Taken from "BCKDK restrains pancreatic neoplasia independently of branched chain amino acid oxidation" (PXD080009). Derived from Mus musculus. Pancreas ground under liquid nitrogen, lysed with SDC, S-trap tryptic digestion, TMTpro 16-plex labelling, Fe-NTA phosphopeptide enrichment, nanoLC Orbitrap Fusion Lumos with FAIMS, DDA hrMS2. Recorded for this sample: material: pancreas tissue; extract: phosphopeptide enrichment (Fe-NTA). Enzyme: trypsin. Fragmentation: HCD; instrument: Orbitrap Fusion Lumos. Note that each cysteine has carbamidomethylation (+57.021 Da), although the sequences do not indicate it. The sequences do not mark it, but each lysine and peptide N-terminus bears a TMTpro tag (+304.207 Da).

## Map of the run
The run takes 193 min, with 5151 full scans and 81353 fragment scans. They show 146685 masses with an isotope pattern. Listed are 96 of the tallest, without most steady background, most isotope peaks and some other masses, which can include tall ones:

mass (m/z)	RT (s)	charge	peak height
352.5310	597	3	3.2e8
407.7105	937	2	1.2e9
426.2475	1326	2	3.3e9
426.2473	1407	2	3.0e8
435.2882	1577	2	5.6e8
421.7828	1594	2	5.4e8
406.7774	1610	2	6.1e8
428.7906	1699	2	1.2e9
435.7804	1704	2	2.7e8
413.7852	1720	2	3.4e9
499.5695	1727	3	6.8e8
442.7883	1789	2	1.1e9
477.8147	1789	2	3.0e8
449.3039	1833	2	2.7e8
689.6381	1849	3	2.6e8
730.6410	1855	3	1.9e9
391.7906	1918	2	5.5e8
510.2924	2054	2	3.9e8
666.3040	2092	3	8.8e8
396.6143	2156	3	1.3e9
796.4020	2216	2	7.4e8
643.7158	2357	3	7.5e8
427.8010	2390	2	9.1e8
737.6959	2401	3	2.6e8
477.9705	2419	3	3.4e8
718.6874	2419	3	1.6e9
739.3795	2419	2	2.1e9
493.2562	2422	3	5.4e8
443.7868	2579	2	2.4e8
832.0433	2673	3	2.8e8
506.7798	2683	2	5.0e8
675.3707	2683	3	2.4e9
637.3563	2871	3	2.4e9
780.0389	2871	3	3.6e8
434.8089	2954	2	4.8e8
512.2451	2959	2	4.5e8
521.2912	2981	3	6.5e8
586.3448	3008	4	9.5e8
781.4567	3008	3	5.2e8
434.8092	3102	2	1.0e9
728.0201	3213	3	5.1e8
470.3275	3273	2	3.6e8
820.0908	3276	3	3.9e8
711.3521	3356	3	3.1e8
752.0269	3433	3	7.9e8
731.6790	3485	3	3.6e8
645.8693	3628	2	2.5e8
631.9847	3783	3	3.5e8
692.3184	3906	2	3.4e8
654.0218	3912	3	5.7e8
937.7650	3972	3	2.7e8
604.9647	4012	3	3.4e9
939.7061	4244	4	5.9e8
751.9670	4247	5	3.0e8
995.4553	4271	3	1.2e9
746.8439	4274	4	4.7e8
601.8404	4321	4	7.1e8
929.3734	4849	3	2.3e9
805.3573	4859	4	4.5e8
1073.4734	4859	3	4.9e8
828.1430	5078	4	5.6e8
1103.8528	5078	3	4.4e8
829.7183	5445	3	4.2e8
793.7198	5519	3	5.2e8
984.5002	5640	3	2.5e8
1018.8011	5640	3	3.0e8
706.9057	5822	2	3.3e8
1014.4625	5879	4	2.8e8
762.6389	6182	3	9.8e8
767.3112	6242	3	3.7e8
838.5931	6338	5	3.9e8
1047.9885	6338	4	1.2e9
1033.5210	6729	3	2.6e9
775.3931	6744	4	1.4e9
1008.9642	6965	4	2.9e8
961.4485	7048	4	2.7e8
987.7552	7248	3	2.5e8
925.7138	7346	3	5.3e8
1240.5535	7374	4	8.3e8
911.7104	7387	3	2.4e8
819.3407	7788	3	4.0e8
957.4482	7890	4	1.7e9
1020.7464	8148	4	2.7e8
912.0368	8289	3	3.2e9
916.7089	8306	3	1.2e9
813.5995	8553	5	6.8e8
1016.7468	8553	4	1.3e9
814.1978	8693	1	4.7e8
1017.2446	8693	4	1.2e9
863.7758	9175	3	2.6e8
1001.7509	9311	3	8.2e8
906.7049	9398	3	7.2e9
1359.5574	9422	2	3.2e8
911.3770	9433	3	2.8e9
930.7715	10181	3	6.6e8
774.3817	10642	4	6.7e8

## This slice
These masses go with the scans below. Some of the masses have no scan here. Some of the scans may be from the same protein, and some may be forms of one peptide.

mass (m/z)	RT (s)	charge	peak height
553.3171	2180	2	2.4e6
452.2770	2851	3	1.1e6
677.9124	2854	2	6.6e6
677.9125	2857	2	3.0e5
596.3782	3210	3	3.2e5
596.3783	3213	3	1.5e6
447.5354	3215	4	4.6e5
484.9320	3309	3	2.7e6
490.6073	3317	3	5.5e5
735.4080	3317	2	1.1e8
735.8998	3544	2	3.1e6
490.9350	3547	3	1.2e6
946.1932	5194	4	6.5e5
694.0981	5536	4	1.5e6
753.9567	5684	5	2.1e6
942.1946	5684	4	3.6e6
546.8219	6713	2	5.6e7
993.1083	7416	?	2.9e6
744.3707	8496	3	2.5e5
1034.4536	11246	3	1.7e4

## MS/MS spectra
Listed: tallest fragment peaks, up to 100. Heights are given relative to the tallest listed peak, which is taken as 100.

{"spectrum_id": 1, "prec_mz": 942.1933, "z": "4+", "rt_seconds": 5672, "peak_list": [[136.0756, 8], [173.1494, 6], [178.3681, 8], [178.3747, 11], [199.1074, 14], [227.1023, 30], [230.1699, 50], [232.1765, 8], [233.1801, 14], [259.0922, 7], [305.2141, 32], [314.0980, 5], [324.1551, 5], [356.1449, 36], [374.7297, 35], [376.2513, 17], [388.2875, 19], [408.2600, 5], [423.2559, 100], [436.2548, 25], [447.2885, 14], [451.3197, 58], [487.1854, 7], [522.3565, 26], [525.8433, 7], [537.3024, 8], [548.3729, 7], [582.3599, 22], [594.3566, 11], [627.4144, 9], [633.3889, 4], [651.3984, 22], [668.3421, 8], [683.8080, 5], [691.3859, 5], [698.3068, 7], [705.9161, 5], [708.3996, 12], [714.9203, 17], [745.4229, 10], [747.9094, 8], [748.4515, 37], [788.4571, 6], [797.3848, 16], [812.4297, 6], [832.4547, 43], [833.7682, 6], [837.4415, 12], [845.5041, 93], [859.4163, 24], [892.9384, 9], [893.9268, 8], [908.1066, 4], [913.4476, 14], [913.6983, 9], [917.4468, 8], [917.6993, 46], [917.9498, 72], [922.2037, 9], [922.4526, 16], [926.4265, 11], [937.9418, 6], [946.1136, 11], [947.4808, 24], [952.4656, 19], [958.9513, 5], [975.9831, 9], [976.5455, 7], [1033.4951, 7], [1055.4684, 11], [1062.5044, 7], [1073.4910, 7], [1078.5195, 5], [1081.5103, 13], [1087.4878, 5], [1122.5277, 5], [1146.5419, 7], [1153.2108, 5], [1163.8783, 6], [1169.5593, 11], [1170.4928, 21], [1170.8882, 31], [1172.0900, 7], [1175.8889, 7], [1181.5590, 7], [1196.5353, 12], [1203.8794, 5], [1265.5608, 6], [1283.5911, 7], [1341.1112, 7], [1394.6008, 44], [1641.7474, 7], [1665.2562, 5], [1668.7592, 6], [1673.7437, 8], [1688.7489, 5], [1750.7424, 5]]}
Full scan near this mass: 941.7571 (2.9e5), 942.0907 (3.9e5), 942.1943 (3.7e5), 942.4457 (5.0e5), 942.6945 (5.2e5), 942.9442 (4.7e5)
What it could be:
  MTMEEEDKDS(ph)EEEKDDSYMK (secure)
Protein: Ubiquitin carboxyl-terminal hydrolase 16 (Usp16, Q99LG0)
Assigned peaks:
136.08	imm. Y
305.21	whole tag
408.26	a1
436.25	b1
451.32	y1
537.30	b2
582.36	y2
668.34	b3
745.42	y3
747.91	y7++
797.38	b4
812.43	y8++
832.45	y4
859.42	b9++
893.93	b10-H3PO4++
917.70	precursor-H3PO4++++
917.95	precursor-H3PO4++++ 13C
926.43	b5
937.94	precursor-NH3++++
947.48	y5
975.98	y11-H3PO4++
1055.47	b6
1062.50	y6
1087.49	b13-H3PO4++
1170.49	b7

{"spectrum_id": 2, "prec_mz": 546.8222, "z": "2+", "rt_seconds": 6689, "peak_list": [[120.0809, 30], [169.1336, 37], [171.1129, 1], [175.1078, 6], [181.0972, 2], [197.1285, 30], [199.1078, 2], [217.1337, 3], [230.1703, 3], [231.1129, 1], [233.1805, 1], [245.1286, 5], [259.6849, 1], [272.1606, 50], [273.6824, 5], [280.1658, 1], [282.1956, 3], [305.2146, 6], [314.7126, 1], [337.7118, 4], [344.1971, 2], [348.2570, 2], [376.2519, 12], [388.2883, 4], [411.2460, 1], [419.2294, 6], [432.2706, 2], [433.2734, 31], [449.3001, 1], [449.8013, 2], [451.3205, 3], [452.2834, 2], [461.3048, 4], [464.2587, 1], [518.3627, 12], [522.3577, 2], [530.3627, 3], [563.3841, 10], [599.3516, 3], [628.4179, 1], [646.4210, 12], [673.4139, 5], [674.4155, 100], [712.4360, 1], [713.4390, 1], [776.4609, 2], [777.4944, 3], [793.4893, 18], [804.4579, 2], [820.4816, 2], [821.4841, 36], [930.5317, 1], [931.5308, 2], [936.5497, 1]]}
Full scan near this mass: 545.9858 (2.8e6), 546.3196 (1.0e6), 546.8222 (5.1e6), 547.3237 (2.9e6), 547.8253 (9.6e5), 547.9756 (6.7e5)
What it could be:
  AGLQFPVG (secure)
Protein: Histone H2AX (H2ax, P27661) (or a close relative)
Assigned peaks:
120.08	imm. F
169.13	int PV-CO
171.11	int GL
175.11	y2
197.13	int PV
217.13	int FP-CO
245.13	int FP
272.16	y3
305.21	whole tag
344.20	int FPV
348.26	a1
376.25	b1
419.23	y4
433.27	b2
518.36	a3
646.42	a4
674.42	b4
793.49	a5
804.46	b5-NH3
821.48	b5

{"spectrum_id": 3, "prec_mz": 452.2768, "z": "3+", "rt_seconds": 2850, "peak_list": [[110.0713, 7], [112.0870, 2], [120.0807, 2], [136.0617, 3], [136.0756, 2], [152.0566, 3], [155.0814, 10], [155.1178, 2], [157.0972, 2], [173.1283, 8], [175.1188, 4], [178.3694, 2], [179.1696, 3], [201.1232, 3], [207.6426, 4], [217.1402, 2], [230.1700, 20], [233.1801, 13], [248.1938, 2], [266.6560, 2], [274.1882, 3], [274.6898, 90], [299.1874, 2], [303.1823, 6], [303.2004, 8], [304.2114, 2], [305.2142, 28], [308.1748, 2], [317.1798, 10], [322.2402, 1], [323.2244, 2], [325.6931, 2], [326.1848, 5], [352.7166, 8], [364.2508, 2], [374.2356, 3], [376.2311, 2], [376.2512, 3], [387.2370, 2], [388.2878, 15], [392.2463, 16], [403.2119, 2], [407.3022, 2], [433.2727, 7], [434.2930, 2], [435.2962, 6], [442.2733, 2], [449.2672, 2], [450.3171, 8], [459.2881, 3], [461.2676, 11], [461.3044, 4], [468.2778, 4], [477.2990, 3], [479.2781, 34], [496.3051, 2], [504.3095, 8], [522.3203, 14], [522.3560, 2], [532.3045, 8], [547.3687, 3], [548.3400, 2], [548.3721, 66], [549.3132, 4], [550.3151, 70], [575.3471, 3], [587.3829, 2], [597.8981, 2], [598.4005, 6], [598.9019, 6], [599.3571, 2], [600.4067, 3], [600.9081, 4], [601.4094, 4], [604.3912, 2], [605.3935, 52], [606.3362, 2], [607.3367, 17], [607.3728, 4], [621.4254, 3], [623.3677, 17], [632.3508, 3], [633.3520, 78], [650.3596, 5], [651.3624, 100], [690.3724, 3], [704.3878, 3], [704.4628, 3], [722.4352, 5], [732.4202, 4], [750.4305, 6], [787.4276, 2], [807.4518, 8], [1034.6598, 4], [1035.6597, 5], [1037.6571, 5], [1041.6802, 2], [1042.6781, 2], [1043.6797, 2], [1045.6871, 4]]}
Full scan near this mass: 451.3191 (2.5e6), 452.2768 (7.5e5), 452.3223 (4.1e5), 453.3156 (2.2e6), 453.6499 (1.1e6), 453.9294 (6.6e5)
What it could be:
  SSATVGPK (secure)
Protein: Histone H2AX (H2ax, P27661)
Assigned peaks:
155.08	int GP
157.10	int VG
173.13	int TV-CO
201.12	int TV
274.69	y2++
303.20	y3++
305.21	whole tag
364.25	a1
392.25	b1
434.29	y1-NH3
461.27	b2-H2O
479.28	b2
522.32	a3
532.30	b3-H2O
548.37	y2
550.32	b3
587.38	y3-H2O
605.39	y3
623.37	a4
633.35	b4-H2O
651.36	b4
704.46	y4
722.44	a5
732.42	b5-H2O
750.43	b5
807.45	b6

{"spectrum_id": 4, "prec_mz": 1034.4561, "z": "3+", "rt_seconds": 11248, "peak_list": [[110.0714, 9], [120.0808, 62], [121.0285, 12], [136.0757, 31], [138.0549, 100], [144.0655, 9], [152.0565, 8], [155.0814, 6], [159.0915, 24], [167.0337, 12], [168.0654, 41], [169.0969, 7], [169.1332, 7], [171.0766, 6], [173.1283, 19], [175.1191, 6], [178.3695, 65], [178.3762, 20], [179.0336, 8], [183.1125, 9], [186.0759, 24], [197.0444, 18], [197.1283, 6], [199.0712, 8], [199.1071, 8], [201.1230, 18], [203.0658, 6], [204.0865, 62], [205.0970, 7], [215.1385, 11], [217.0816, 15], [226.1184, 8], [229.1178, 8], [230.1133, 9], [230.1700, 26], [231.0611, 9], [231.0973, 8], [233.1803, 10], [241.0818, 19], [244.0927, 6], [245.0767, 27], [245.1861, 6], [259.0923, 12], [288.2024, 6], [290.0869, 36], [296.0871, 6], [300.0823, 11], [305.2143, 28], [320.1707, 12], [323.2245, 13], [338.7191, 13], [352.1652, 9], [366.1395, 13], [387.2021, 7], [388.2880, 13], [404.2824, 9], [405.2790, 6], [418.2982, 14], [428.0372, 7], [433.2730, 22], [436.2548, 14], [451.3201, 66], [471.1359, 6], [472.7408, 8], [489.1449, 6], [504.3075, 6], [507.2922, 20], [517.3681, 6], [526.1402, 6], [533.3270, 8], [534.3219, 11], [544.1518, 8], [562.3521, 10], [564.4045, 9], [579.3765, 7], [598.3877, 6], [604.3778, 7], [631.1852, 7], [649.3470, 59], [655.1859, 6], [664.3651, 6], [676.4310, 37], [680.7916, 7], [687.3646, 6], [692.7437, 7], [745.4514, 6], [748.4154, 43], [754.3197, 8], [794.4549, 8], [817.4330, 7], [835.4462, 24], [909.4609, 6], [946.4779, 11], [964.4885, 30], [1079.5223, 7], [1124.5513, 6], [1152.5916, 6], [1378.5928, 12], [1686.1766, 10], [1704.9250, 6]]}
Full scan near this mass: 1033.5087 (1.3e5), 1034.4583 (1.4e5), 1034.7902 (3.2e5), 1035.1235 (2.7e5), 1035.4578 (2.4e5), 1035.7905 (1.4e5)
What it could be:
  QTDVSEDS(ph)DDEVDEDEIFGFISLL (probable)
Protein: BRCA2 and CDKN1A-interacting protein (Bccip, Q9CWI3)
Assigned peaks:
120.08	imm. F
245.19	y2
305.21	whole tag
405.28	a1
433.27	b1
534.32	b2
649.35	b3
748.42	b4
817.43	b5-H2O
835.45	b5
946.48	b6-H2O
964.49	b6
1079.52	b7
1378.59	b10-H3PO4

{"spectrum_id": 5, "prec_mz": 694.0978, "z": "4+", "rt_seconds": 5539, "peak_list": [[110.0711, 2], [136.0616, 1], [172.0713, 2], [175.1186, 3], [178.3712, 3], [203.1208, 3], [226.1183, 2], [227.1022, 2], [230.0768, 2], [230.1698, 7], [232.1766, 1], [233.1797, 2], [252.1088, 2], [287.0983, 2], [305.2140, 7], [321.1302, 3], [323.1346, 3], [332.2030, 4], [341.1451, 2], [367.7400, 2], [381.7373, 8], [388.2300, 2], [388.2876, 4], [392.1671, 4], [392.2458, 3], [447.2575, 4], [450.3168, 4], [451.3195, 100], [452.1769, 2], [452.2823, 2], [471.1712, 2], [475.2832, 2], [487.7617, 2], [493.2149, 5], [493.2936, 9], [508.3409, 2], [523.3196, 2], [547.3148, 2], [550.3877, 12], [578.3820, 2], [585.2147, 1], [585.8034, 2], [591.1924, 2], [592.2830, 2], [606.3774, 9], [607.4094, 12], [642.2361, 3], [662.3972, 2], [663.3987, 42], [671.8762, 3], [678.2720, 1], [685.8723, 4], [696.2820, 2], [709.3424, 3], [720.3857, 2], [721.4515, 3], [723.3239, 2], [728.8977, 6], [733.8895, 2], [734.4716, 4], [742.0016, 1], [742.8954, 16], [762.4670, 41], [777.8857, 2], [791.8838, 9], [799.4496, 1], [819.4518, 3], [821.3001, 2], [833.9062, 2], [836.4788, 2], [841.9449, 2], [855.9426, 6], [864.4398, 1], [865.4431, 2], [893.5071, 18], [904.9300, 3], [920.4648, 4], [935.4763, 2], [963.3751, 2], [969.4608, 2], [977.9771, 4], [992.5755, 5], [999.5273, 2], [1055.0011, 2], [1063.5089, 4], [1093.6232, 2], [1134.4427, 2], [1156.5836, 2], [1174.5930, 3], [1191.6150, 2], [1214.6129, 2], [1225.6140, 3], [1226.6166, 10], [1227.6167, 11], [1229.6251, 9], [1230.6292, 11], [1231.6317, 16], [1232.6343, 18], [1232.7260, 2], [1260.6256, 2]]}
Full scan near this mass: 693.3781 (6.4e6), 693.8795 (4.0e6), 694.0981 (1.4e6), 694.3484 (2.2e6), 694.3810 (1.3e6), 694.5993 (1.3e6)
What it could be:
  STIGVMVTAS(ph)HNPEEDNGVK (secure)
Protein: Phosphoacetylglucosamine mutase (Pgm3, Q9CYR6)
Assigned peaks:
110.07	imm. H
172.07	int NG
227.10	int PE
230.08	int DN
252.11	int HN
287.10	int DNG
305.21	whole tag
323.13	int NPE-H2O
341.15	int NPE
392.25	b1
451.32	y1
471.17	int PEED
475.28	b2-H2O
493.29	b2
550.39	y2
578.38	a3
585.21	int PEEDN
606.38	b3
607.41	y3
642.24	int PEEDNG
663.40	b4
685.87	b11-H3PO4++
721.45	y4
734.47	a5
742.90	b12-H3PO4++
762.47	b5
791.88	b12++
819.45	y5-NH3
836.48	y5
855.94	b14-H3PO4++
893.51	b6
904.93	b14++
920.46	b15-H3PO4++
969.46	b15++
977.98	b16-H3PO4++
992.58	b7
1063.51	b18-H3PO4++
1093.62	b8
1174.59	y8-NH3
1191.62	y8

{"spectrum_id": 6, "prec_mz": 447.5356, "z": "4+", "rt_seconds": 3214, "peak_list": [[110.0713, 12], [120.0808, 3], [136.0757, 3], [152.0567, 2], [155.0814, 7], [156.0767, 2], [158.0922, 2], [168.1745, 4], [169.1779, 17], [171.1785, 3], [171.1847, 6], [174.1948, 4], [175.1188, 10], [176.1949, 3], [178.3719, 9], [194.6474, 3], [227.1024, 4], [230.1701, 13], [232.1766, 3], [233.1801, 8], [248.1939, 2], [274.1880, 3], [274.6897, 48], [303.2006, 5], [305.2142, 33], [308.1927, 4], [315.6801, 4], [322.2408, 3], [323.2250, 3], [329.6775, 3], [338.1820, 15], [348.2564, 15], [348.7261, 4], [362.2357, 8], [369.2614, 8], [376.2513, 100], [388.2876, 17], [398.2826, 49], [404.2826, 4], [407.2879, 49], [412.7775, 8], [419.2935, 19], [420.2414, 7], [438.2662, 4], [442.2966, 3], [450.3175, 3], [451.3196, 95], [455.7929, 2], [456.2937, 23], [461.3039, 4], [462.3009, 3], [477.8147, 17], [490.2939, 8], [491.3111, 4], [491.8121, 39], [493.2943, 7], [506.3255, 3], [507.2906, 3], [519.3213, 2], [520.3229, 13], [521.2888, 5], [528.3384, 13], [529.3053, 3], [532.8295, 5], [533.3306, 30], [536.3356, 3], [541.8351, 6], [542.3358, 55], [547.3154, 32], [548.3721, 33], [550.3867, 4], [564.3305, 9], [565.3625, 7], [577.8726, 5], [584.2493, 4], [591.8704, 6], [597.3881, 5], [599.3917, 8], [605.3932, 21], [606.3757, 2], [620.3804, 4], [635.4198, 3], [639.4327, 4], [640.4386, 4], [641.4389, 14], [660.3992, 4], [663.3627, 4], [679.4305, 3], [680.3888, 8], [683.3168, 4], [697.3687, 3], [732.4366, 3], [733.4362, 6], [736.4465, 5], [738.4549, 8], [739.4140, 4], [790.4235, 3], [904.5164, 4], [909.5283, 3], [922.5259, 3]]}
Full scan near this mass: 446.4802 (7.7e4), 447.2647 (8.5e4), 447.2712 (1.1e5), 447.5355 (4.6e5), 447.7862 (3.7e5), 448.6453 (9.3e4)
Against scan 3, this peptide measures about 432.30 Da heavier. The peaks in common include that scan's y2, y2++, y3 and y3++.
What it could be:
  KSSATVGPK (secure)
Protein: Histone H2AX (H2ax, P27661)
Assigned peaks:
274.69	y2++
303.20	y3++
305.21	whole tag
369.26	b1++
412.78	b2++
451.32	y1
456.29	b3++
491.81	b4++
533.33	b5-H2O++
542.34	b5++
548.37	y2
591.87	b6++
605.39	y3
620.38	b7++
660.40	b8-NH3++

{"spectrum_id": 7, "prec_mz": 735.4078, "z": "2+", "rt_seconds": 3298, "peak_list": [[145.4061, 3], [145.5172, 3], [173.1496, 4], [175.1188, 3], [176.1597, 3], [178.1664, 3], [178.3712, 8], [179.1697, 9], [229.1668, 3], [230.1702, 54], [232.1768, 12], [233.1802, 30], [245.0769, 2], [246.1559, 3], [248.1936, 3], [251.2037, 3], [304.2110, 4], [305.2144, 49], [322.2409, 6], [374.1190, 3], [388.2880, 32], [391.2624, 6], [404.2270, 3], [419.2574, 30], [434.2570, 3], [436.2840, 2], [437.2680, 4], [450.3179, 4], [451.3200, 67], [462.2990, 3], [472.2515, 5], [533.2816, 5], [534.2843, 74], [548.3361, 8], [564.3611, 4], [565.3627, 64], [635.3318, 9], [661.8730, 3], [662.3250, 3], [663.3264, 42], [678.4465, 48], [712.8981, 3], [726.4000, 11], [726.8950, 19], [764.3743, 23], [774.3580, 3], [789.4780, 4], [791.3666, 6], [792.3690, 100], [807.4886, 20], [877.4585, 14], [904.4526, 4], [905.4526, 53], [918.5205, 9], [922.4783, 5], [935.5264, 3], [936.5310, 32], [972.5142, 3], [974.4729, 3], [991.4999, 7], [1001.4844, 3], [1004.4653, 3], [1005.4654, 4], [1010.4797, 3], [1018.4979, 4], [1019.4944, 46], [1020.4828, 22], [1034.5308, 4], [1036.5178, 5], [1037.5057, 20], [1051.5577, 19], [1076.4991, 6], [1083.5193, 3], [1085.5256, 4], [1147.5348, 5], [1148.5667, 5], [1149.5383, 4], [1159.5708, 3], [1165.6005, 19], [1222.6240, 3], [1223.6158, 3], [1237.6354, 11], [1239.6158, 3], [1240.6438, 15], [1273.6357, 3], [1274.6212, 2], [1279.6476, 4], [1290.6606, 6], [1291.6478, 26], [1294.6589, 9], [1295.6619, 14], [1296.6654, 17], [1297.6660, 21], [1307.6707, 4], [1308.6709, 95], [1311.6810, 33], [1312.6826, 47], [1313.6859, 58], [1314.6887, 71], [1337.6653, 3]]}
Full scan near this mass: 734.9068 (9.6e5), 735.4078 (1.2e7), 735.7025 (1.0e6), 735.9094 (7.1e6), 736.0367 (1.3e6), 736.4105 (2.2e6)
What it could be:
  NDEELNK (secure)
Protein: Histone H2AX (H2ax, P27661) (or a close relative)
Assigned peaks:
245.08	int DE
305.21	whole tag
374.12	int DEE
391.26	a1
419.26	b1
451.32	y1
534.28	b2
548.34	y2-NH3
565.36	y2
635.33	a3
663.33	b3
678.45	y3
726.40	precursor-H2O++
726.90	precursor-NH3++
764.37	a4
774.36	b4-H2O
789.48	y4-H2O
792.37	b4
807.49	y4
877.46	a5
905.45	b5
918.52	y5-H2O
936.53	y5
991.50	a6
1001.48	b6-H2O
1019.49	b6
1034.53	y6-NH3
1051.56	y6

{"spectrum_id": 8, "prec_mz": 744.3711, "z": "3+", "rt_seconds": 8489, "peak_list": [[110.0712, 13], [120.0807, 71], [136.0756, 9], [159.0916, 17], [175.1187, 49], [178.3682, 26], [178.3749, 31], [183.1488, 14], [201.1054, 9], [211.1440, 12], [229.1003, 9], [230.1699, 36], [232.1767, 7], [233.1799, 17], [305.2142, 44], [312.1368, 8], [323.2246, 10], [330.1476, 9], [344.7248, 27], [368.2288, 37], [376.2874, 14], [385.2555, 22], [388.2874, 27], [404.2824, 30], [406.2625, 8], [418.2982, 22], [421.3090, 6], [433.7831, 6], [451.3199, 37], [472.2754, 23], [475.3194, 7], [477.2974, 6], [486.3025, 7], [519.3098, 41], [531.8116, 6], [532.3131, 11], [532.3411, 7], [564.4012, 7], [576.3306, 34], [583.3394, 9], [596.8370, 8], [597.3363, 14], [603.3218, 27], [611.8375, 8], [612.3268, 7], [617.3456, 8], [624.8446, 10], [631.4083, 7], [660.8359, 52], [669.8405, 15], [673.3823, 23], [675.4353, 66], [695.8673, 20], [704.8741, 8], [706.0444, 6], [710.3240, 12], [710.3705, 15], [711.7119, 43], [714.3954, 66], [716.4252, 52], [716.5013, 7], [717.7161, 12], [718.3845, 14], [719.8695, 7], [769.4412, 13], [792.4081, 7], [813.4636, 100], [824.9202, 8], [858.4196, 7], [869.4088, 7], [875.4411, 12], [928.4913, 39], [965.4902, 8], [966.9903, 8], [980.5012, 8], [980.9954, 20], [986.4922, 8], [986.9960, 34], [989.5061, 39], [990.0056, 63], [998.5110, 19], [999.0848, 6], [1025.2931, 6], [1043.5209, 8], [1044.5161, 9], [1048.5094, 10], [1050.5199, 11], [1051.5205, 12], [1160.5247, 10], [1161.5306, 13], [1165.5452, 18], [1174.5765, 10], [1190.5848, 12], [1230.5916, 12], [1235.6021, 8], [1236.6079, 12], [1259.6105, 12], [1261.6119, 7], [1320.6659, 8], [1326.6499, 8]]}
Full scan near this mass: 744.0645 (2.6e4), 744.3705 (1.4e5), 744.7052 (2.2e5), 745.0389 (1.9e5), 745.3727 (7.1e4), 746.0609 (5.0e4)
What it could be:
  LGGRWS(ph)FDDVPMTPLR (secure)
Protein: BRCA2 and CDKN1A-interacting protein (Bccip, Q9CWI3)
Assigned peaks:
120.08	imm. F
159.09	imm. W
175.12	y1
305.21	whole tag
312.14	int PMT-H2O
330.15	int PMT
344.72	b4++
368.23	y3-NH3
385.26	y3
418.30	b1
472.28	b6-H3PO4++
475.32	b2
486.30	y4
532.34	b3
603.32	b8-H3PO4++
617.35	y5
660.84	b9-H3PO4++
710.37	b10-H3PO4++
711.71	precursor-H3PO4+++
714.40	y6
813.46	y7
858.42	y15-H3PO4++
928.49	y8
1043.52	y9
1044.52	y9 13C
1190.58	y10
1259.61	y11-H3PO4
1320.67	b9-H3PO4

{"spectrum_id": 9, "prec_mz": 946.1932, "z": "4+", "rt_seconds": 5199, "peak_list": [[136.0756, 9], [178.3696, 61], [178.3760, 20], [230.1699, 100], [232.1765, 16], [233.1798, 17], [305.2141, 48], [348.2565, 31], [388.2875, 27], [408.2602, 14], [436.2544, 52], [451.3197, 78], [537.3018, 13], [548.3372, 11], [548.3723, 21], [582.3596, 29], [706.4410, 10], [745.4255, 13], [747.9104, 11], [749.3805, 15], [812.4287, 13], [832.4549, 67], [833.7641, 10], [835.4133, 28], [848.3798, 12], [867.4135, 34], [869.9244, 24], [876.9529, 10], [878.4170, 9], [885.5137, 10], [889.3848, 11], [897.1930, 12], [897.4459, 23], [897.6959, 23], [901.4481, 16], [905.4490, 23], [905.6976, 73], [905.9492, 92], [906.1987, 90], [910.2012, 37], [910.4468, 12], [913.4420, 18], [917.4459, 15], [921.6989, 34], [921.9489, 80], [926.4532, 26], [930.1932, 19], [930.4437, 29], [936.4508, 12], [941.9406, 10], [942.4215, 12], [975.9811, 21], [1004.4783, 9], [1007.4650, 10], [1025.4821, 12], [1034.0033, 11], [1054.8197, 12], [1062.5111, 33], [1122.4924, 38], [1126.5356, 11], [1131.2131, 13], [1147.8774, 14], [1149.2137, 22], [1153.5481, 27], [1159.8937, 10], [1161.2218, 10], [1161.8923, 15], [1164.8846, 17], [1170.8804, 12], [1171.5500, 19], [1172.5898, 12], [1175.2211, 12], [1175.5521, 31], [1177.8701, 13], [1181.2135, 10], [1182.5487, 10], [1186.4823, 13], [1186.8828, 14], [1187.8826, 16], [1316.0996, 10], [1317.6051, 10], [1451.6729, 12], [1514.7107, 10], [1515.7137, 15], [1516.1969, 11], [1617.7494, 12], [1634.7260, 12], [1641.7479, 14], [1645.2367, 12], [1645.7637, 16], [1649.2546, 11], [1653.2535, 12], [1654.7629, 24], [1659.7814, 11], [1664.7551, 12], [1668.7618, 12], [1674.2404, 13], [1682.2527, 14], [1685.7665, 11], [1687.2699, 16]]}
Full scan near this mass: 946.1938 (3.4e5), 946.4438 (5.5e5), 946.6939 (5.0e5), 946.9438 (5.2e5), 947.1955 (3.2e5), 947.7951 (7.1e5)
Relative to scan 1, this peptide measures about 16.00 Da heavier. Shared peaks include that scan's b2, y1, y2, y3, y4, y6, y7++ and y8++. Moved by the same mass, divided by the ion's charge: that scan's b5 to 942.42, b7 to 1186.48, b9++ to 867.41.
What it could be:
  MTM(ox)EEEDKDS(ph)EEEKDDSYMK (secure)
Protein: Ubiquitin carboxyl-terminal hydrolase 16 (Usp16, Q99LG0)
Assigned peaks:
136.08	imm. Y
305.21	whole tag
408.26	a1
436.25	b1
451.32	y1
537.30	b2
582.36	y2
745.43	y3
747.91	y7++
749.38	b4-CH4SO
812.43	y8++
832.45	y4
867.41	b9++
876.95	y9++
921.70	precursor-H3PO4++++
921.95	precursor-H3PO4++++ 13C
930.19	precursor-CH4SO++++
930.44	precursor-CH4SO++++ 13C
941.94	precursor-NH3++++
942.42	b5
975.98	y11-H3PO4++
1007.47	b6-CH4SO
1062.51	y6
1122.49	b7-CH4SO
1186.48	b7
1664.76	y19-H2O++

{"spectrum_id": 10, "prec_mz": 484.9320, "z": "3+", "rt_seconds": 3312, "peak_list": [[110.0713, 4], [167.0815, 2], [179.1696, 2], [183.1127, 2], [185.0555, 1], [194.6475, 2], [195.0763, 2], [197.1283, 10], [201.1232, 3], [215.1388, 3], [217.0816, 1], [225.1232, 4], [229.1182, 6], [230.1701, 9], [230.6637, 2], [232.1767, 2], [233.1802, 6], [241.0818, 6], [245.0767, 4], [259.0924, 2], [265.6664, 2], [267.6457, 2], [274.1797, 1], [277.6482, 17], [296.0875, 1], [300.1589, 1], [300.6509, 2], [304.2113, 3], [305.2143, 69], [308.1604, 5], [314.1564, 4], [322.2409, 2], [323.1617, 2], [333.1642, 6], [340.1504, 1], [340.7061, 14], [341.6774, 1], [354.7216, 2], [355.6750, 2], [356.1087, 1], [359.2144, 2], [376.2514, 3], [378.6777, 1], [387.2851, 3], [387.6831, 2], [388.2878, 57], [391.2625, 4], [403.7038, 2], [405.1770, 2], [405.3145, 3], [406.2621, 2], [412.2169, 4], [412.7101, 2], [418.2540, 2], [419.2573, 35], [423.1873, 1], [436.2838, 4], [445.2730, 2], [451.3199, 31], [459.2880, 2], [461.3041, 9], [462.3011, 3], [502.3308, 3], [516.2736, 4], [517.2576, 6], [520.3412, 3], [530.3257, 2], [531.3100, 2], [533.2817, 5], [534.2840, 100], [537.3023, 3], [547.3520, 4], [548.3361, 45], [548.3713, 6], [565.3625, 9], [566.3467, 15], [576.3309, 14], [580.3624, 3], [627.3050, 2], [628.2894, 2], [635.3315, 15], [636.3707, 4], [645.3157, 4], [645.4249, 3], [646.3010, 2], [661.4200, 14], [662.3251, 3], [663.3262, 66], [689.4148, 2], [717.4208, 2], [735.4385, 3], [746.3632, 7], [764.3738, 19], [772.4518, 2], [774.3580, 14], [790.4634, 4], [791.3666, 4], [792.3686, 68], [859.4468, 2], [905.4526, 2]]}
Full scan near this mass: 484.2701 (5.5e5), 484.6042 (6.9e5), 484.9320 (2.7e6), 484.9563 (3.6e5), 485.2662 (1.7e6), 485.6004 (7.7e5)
Compared with scan 7, this peptide measures about 17.03 Da lighter. The peaks in common include that scan's b1, b2, b3, b4, b5 and y1. Moved by the same mass: scan 7's y2 to 548.34, y3 to 661.42, y4 to 790.46.
What it could be:
  NDEELN(-nh3)K (favoured)
Protein: Histone H2AX (H2ax, P27661) (or a close relative), if the peptide is right
Assigned peaks:
217.08	int DE-CO
241.08	int EE-H2O
245.08	int DE
259.09	int EE
305.21	whole tag
340.15	int ELN(-nh3)
391.26	a1
419.26	b1
451.32	y1
516.27	b2-H2O
517.26	b2-NH3
530.33	y2-H2O
531.31	y2-NH3
534.28	b2
548.34	y2
635.33	a3
645.32	b3-H2O
646.30	b3-NH3
661.42	y3
663.33	b3
764.37	a4
772.45	y4-H2O
774.36	b4-H2O
790.46	y4
792.37	b4
905.45	b5

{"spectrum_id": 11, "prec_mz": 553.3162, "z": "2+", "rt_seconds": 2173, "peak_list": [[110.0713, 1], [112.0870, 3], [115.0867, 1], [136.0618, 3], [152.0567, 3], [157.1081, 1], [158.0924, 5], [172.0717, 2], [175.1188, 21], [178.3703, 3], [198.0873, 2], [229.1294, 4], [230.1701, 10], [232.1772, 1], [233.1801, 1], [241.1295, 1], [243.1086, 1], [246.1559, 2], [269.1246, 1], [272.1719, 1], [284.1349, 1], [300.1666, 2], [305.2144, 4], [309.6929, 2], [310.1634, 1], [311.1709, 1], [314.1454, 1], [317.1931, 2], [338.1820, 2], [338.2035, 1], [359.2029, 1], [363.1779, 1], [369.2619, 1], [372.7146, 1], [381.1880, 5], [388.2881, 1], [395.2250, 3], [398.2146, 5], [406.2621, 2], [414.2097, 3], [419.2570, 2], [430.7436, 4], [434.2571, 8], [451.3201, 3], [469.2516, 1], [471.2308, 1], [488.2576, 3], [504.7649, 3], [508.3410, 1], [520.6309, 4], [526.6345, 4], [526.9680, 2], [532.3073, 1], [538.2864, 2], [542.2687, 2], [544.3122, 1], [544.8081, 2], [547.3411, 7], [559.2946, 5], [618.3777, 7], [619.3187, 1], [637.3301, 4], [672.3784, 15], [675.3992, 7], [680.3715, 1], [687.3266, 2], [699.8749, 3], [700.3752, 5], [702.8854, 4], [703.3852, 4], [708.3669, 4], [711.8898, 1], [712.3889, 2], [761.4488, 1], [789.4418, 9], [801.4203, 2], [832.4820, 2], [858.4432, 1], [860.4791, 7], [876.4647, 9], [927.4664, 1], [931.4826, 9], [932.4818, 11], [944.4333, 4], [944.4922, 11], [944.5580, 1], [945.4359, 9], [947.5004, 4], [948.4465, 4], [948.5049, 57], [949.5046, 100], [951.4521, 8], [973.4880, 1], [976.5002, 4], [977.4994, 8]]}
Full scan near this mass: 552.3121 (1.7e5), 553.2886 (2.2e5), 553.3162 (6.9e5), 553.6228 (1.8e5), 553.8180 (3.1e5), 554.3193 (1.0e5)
What it could be:
  ELAGNAAR (secure)
Protein: Histone H2AX (H2ax, P27661) (or a close relative)
Assigned peaks:
112.09	imm. R-NH3
157.11	y1-H2O
158.09	y1-NH3
175.12	y1
229.13	y2-NH3
243.11	int AGN
246.16	y2
300.17	y3-NH3
305.21	whole tag
314.15	int AGNA
317.19	y3
406.26	a1
414.21	y4-NH3
434.26	b1
471.23	y5-NH3
488.26	y5
542.27	y6-NH3
544.31	precursor-H2O++
544.81	precursor-NH3++
547.34	b2
559.29	y6
618.38	b3
672.38	y7
675.40	b4
761.45	a5
789.44	b5
832.48	a6
860.48	b6

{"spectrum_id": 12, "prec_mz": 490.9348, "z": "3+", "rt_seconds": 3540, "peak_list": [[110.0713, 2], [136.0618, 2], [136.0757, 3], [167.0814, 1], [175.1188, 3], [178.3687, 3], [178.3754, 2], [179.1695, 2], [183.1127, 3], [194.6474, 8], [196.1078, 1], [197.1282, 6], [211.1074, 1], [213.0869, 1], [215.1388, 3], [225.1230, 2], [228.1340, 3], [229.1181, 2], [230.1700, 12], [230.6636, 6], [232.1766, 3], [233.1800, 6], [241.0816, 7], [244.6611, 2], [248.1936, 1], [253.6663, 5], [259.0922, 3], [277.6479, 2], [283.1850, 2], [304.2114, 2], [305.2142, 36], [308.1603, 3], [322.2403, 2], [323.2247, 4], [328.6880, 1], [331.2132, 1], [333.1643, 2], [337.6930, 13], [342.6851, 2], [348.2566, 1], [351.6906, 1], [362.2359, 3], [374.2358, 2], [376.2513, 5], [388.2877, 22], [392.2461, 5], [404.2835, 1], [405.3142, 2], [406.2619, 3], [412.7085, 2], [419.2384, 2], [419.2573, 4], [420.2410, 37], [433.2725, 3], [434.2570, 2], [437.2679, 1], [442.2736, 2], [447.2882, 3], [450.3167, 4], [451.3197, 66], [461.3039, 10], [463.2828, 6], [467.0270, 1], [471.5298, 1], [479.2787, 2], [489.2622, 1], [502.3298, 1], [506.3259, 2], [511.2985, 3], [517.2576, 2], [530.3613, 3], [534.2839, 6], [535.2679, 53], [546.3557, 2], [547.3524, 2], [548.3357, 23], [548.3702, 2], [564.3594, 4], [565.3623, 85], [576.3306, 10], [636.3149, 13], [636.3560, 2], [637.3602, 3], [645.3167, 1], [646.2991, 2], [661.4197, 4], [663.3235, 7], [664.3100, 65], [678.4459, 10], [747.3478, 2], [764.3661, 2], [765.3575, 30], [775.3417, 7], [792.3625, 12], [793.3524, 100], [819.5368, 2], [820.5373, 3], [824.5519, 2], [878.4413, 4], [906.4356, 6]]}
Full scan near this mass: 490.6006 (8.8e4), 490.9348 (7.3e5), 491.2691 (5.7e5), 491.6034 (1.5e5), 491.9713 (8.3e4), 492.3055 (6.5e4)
Relative to scan 7, the neutral mass is about 0.98 Da heavier. The peaks in common include scan 7's y1, y2 and y3. Shifted by that mass: scan 7's b1 to 420.24, b2 to 535.27, b3 to 664.31, b4 to 793.35, b5 to 906.44.
What it could be:
  N(deam)DEELNK (secure)
Protein: Histone H2AX (H2ax, P27661) (or a close relative)
Assigned peaks:
228.13	int LN
241.08	int EE-H2O
259.09	int EE
283.19	y2++
305.21	whole tag
331.21	y3-NH3++
392.25	a1
420.24	b1
451.32	y1
517.26	b2-H2O
535.27	b2
547.35	y2-H2O
548.34	y2-NH3
565.36	y2
636.31	a3
646.30	b3-H2O
661.42	y3-NH3
664.31	b3
678.45	y3
765.36	a4
775.34	b4-H2O
793.35	b4
878.44	a5
906.44	b5

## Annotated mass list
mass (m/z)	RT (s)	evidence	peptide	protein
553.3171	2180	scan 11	ELAGNAAR	H2ax (or a close relative)
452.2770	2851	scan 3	SSATVGPK	H2ax
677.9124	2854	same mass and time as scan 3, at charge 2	SSATVGPK	H2ax
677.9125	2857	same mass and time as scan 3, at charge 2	SSATVGPK	H2ax
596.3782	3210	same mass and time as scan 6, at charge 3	KSSATVGPK	H2ax
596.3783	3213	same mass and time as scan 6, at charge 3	KSSATVGPK	H2ax
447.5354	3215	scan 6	KSSATVGPK	H2ax
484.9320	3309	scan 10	NDEELN(-nh3)K (uncertain)	H2ax (or a close relative), if the peptide is right
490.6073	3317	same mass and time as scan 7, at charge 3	NDEELNK	H2ax (or a close relative)
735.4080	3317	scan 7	NDEELNK	H2ax (or a close relative)
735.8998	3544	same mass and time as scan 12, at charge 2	N(deam)DEELNK	H2ax (or a close relative)
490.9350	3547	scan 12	N(deam)DEELNK	H2ax (or a close relative)
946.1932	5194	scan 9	MTM(ox)EEEDKDS(ph)EEEKDDSYMK	Usp16
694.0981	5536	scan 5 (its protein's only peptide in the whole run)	STIGVMVTAS(ph)HNPEEDNGVK	Pgm3 (rests on one peptide)
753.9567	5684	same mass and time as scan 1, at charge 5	MTMEEEDKDS(ph)EEEKDDSYMK	Usp16
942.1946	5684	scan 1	MTMEEEDKDS(ph)EEEKDDSYMK	Usp16
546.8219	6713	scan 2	AGLQFPVG	H2ax (or a close relative)
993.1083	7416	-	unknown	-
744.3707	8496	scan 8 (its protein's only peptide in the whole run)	LGGRWS(ph)FDDVPMTPLR	Bccip (rests on one peptide)
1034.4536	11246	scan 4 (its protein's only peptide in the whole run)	QTDVSEDS(ph)DDEVDEDEIFGFISLL	Bccip (rests on one peptide)

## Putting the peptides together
- Scans 2, 3, 6, 7, 11 and 12: 5 peptides of Histone H2AX (H2ax, P27661). These scans cover residues 22-29, 65-72, 90-96 and 120-128 of its 143 residues. 3 of the peptides could also come from a close relative. Scan 10 may belong here too.
- Scans 4 and 8: 2 peptides of BRCA2 and CDKN1A-interacting protein (Bccip, Q9CWI3). These scans cover residues 110-133 and 278-293 of its 316 residues.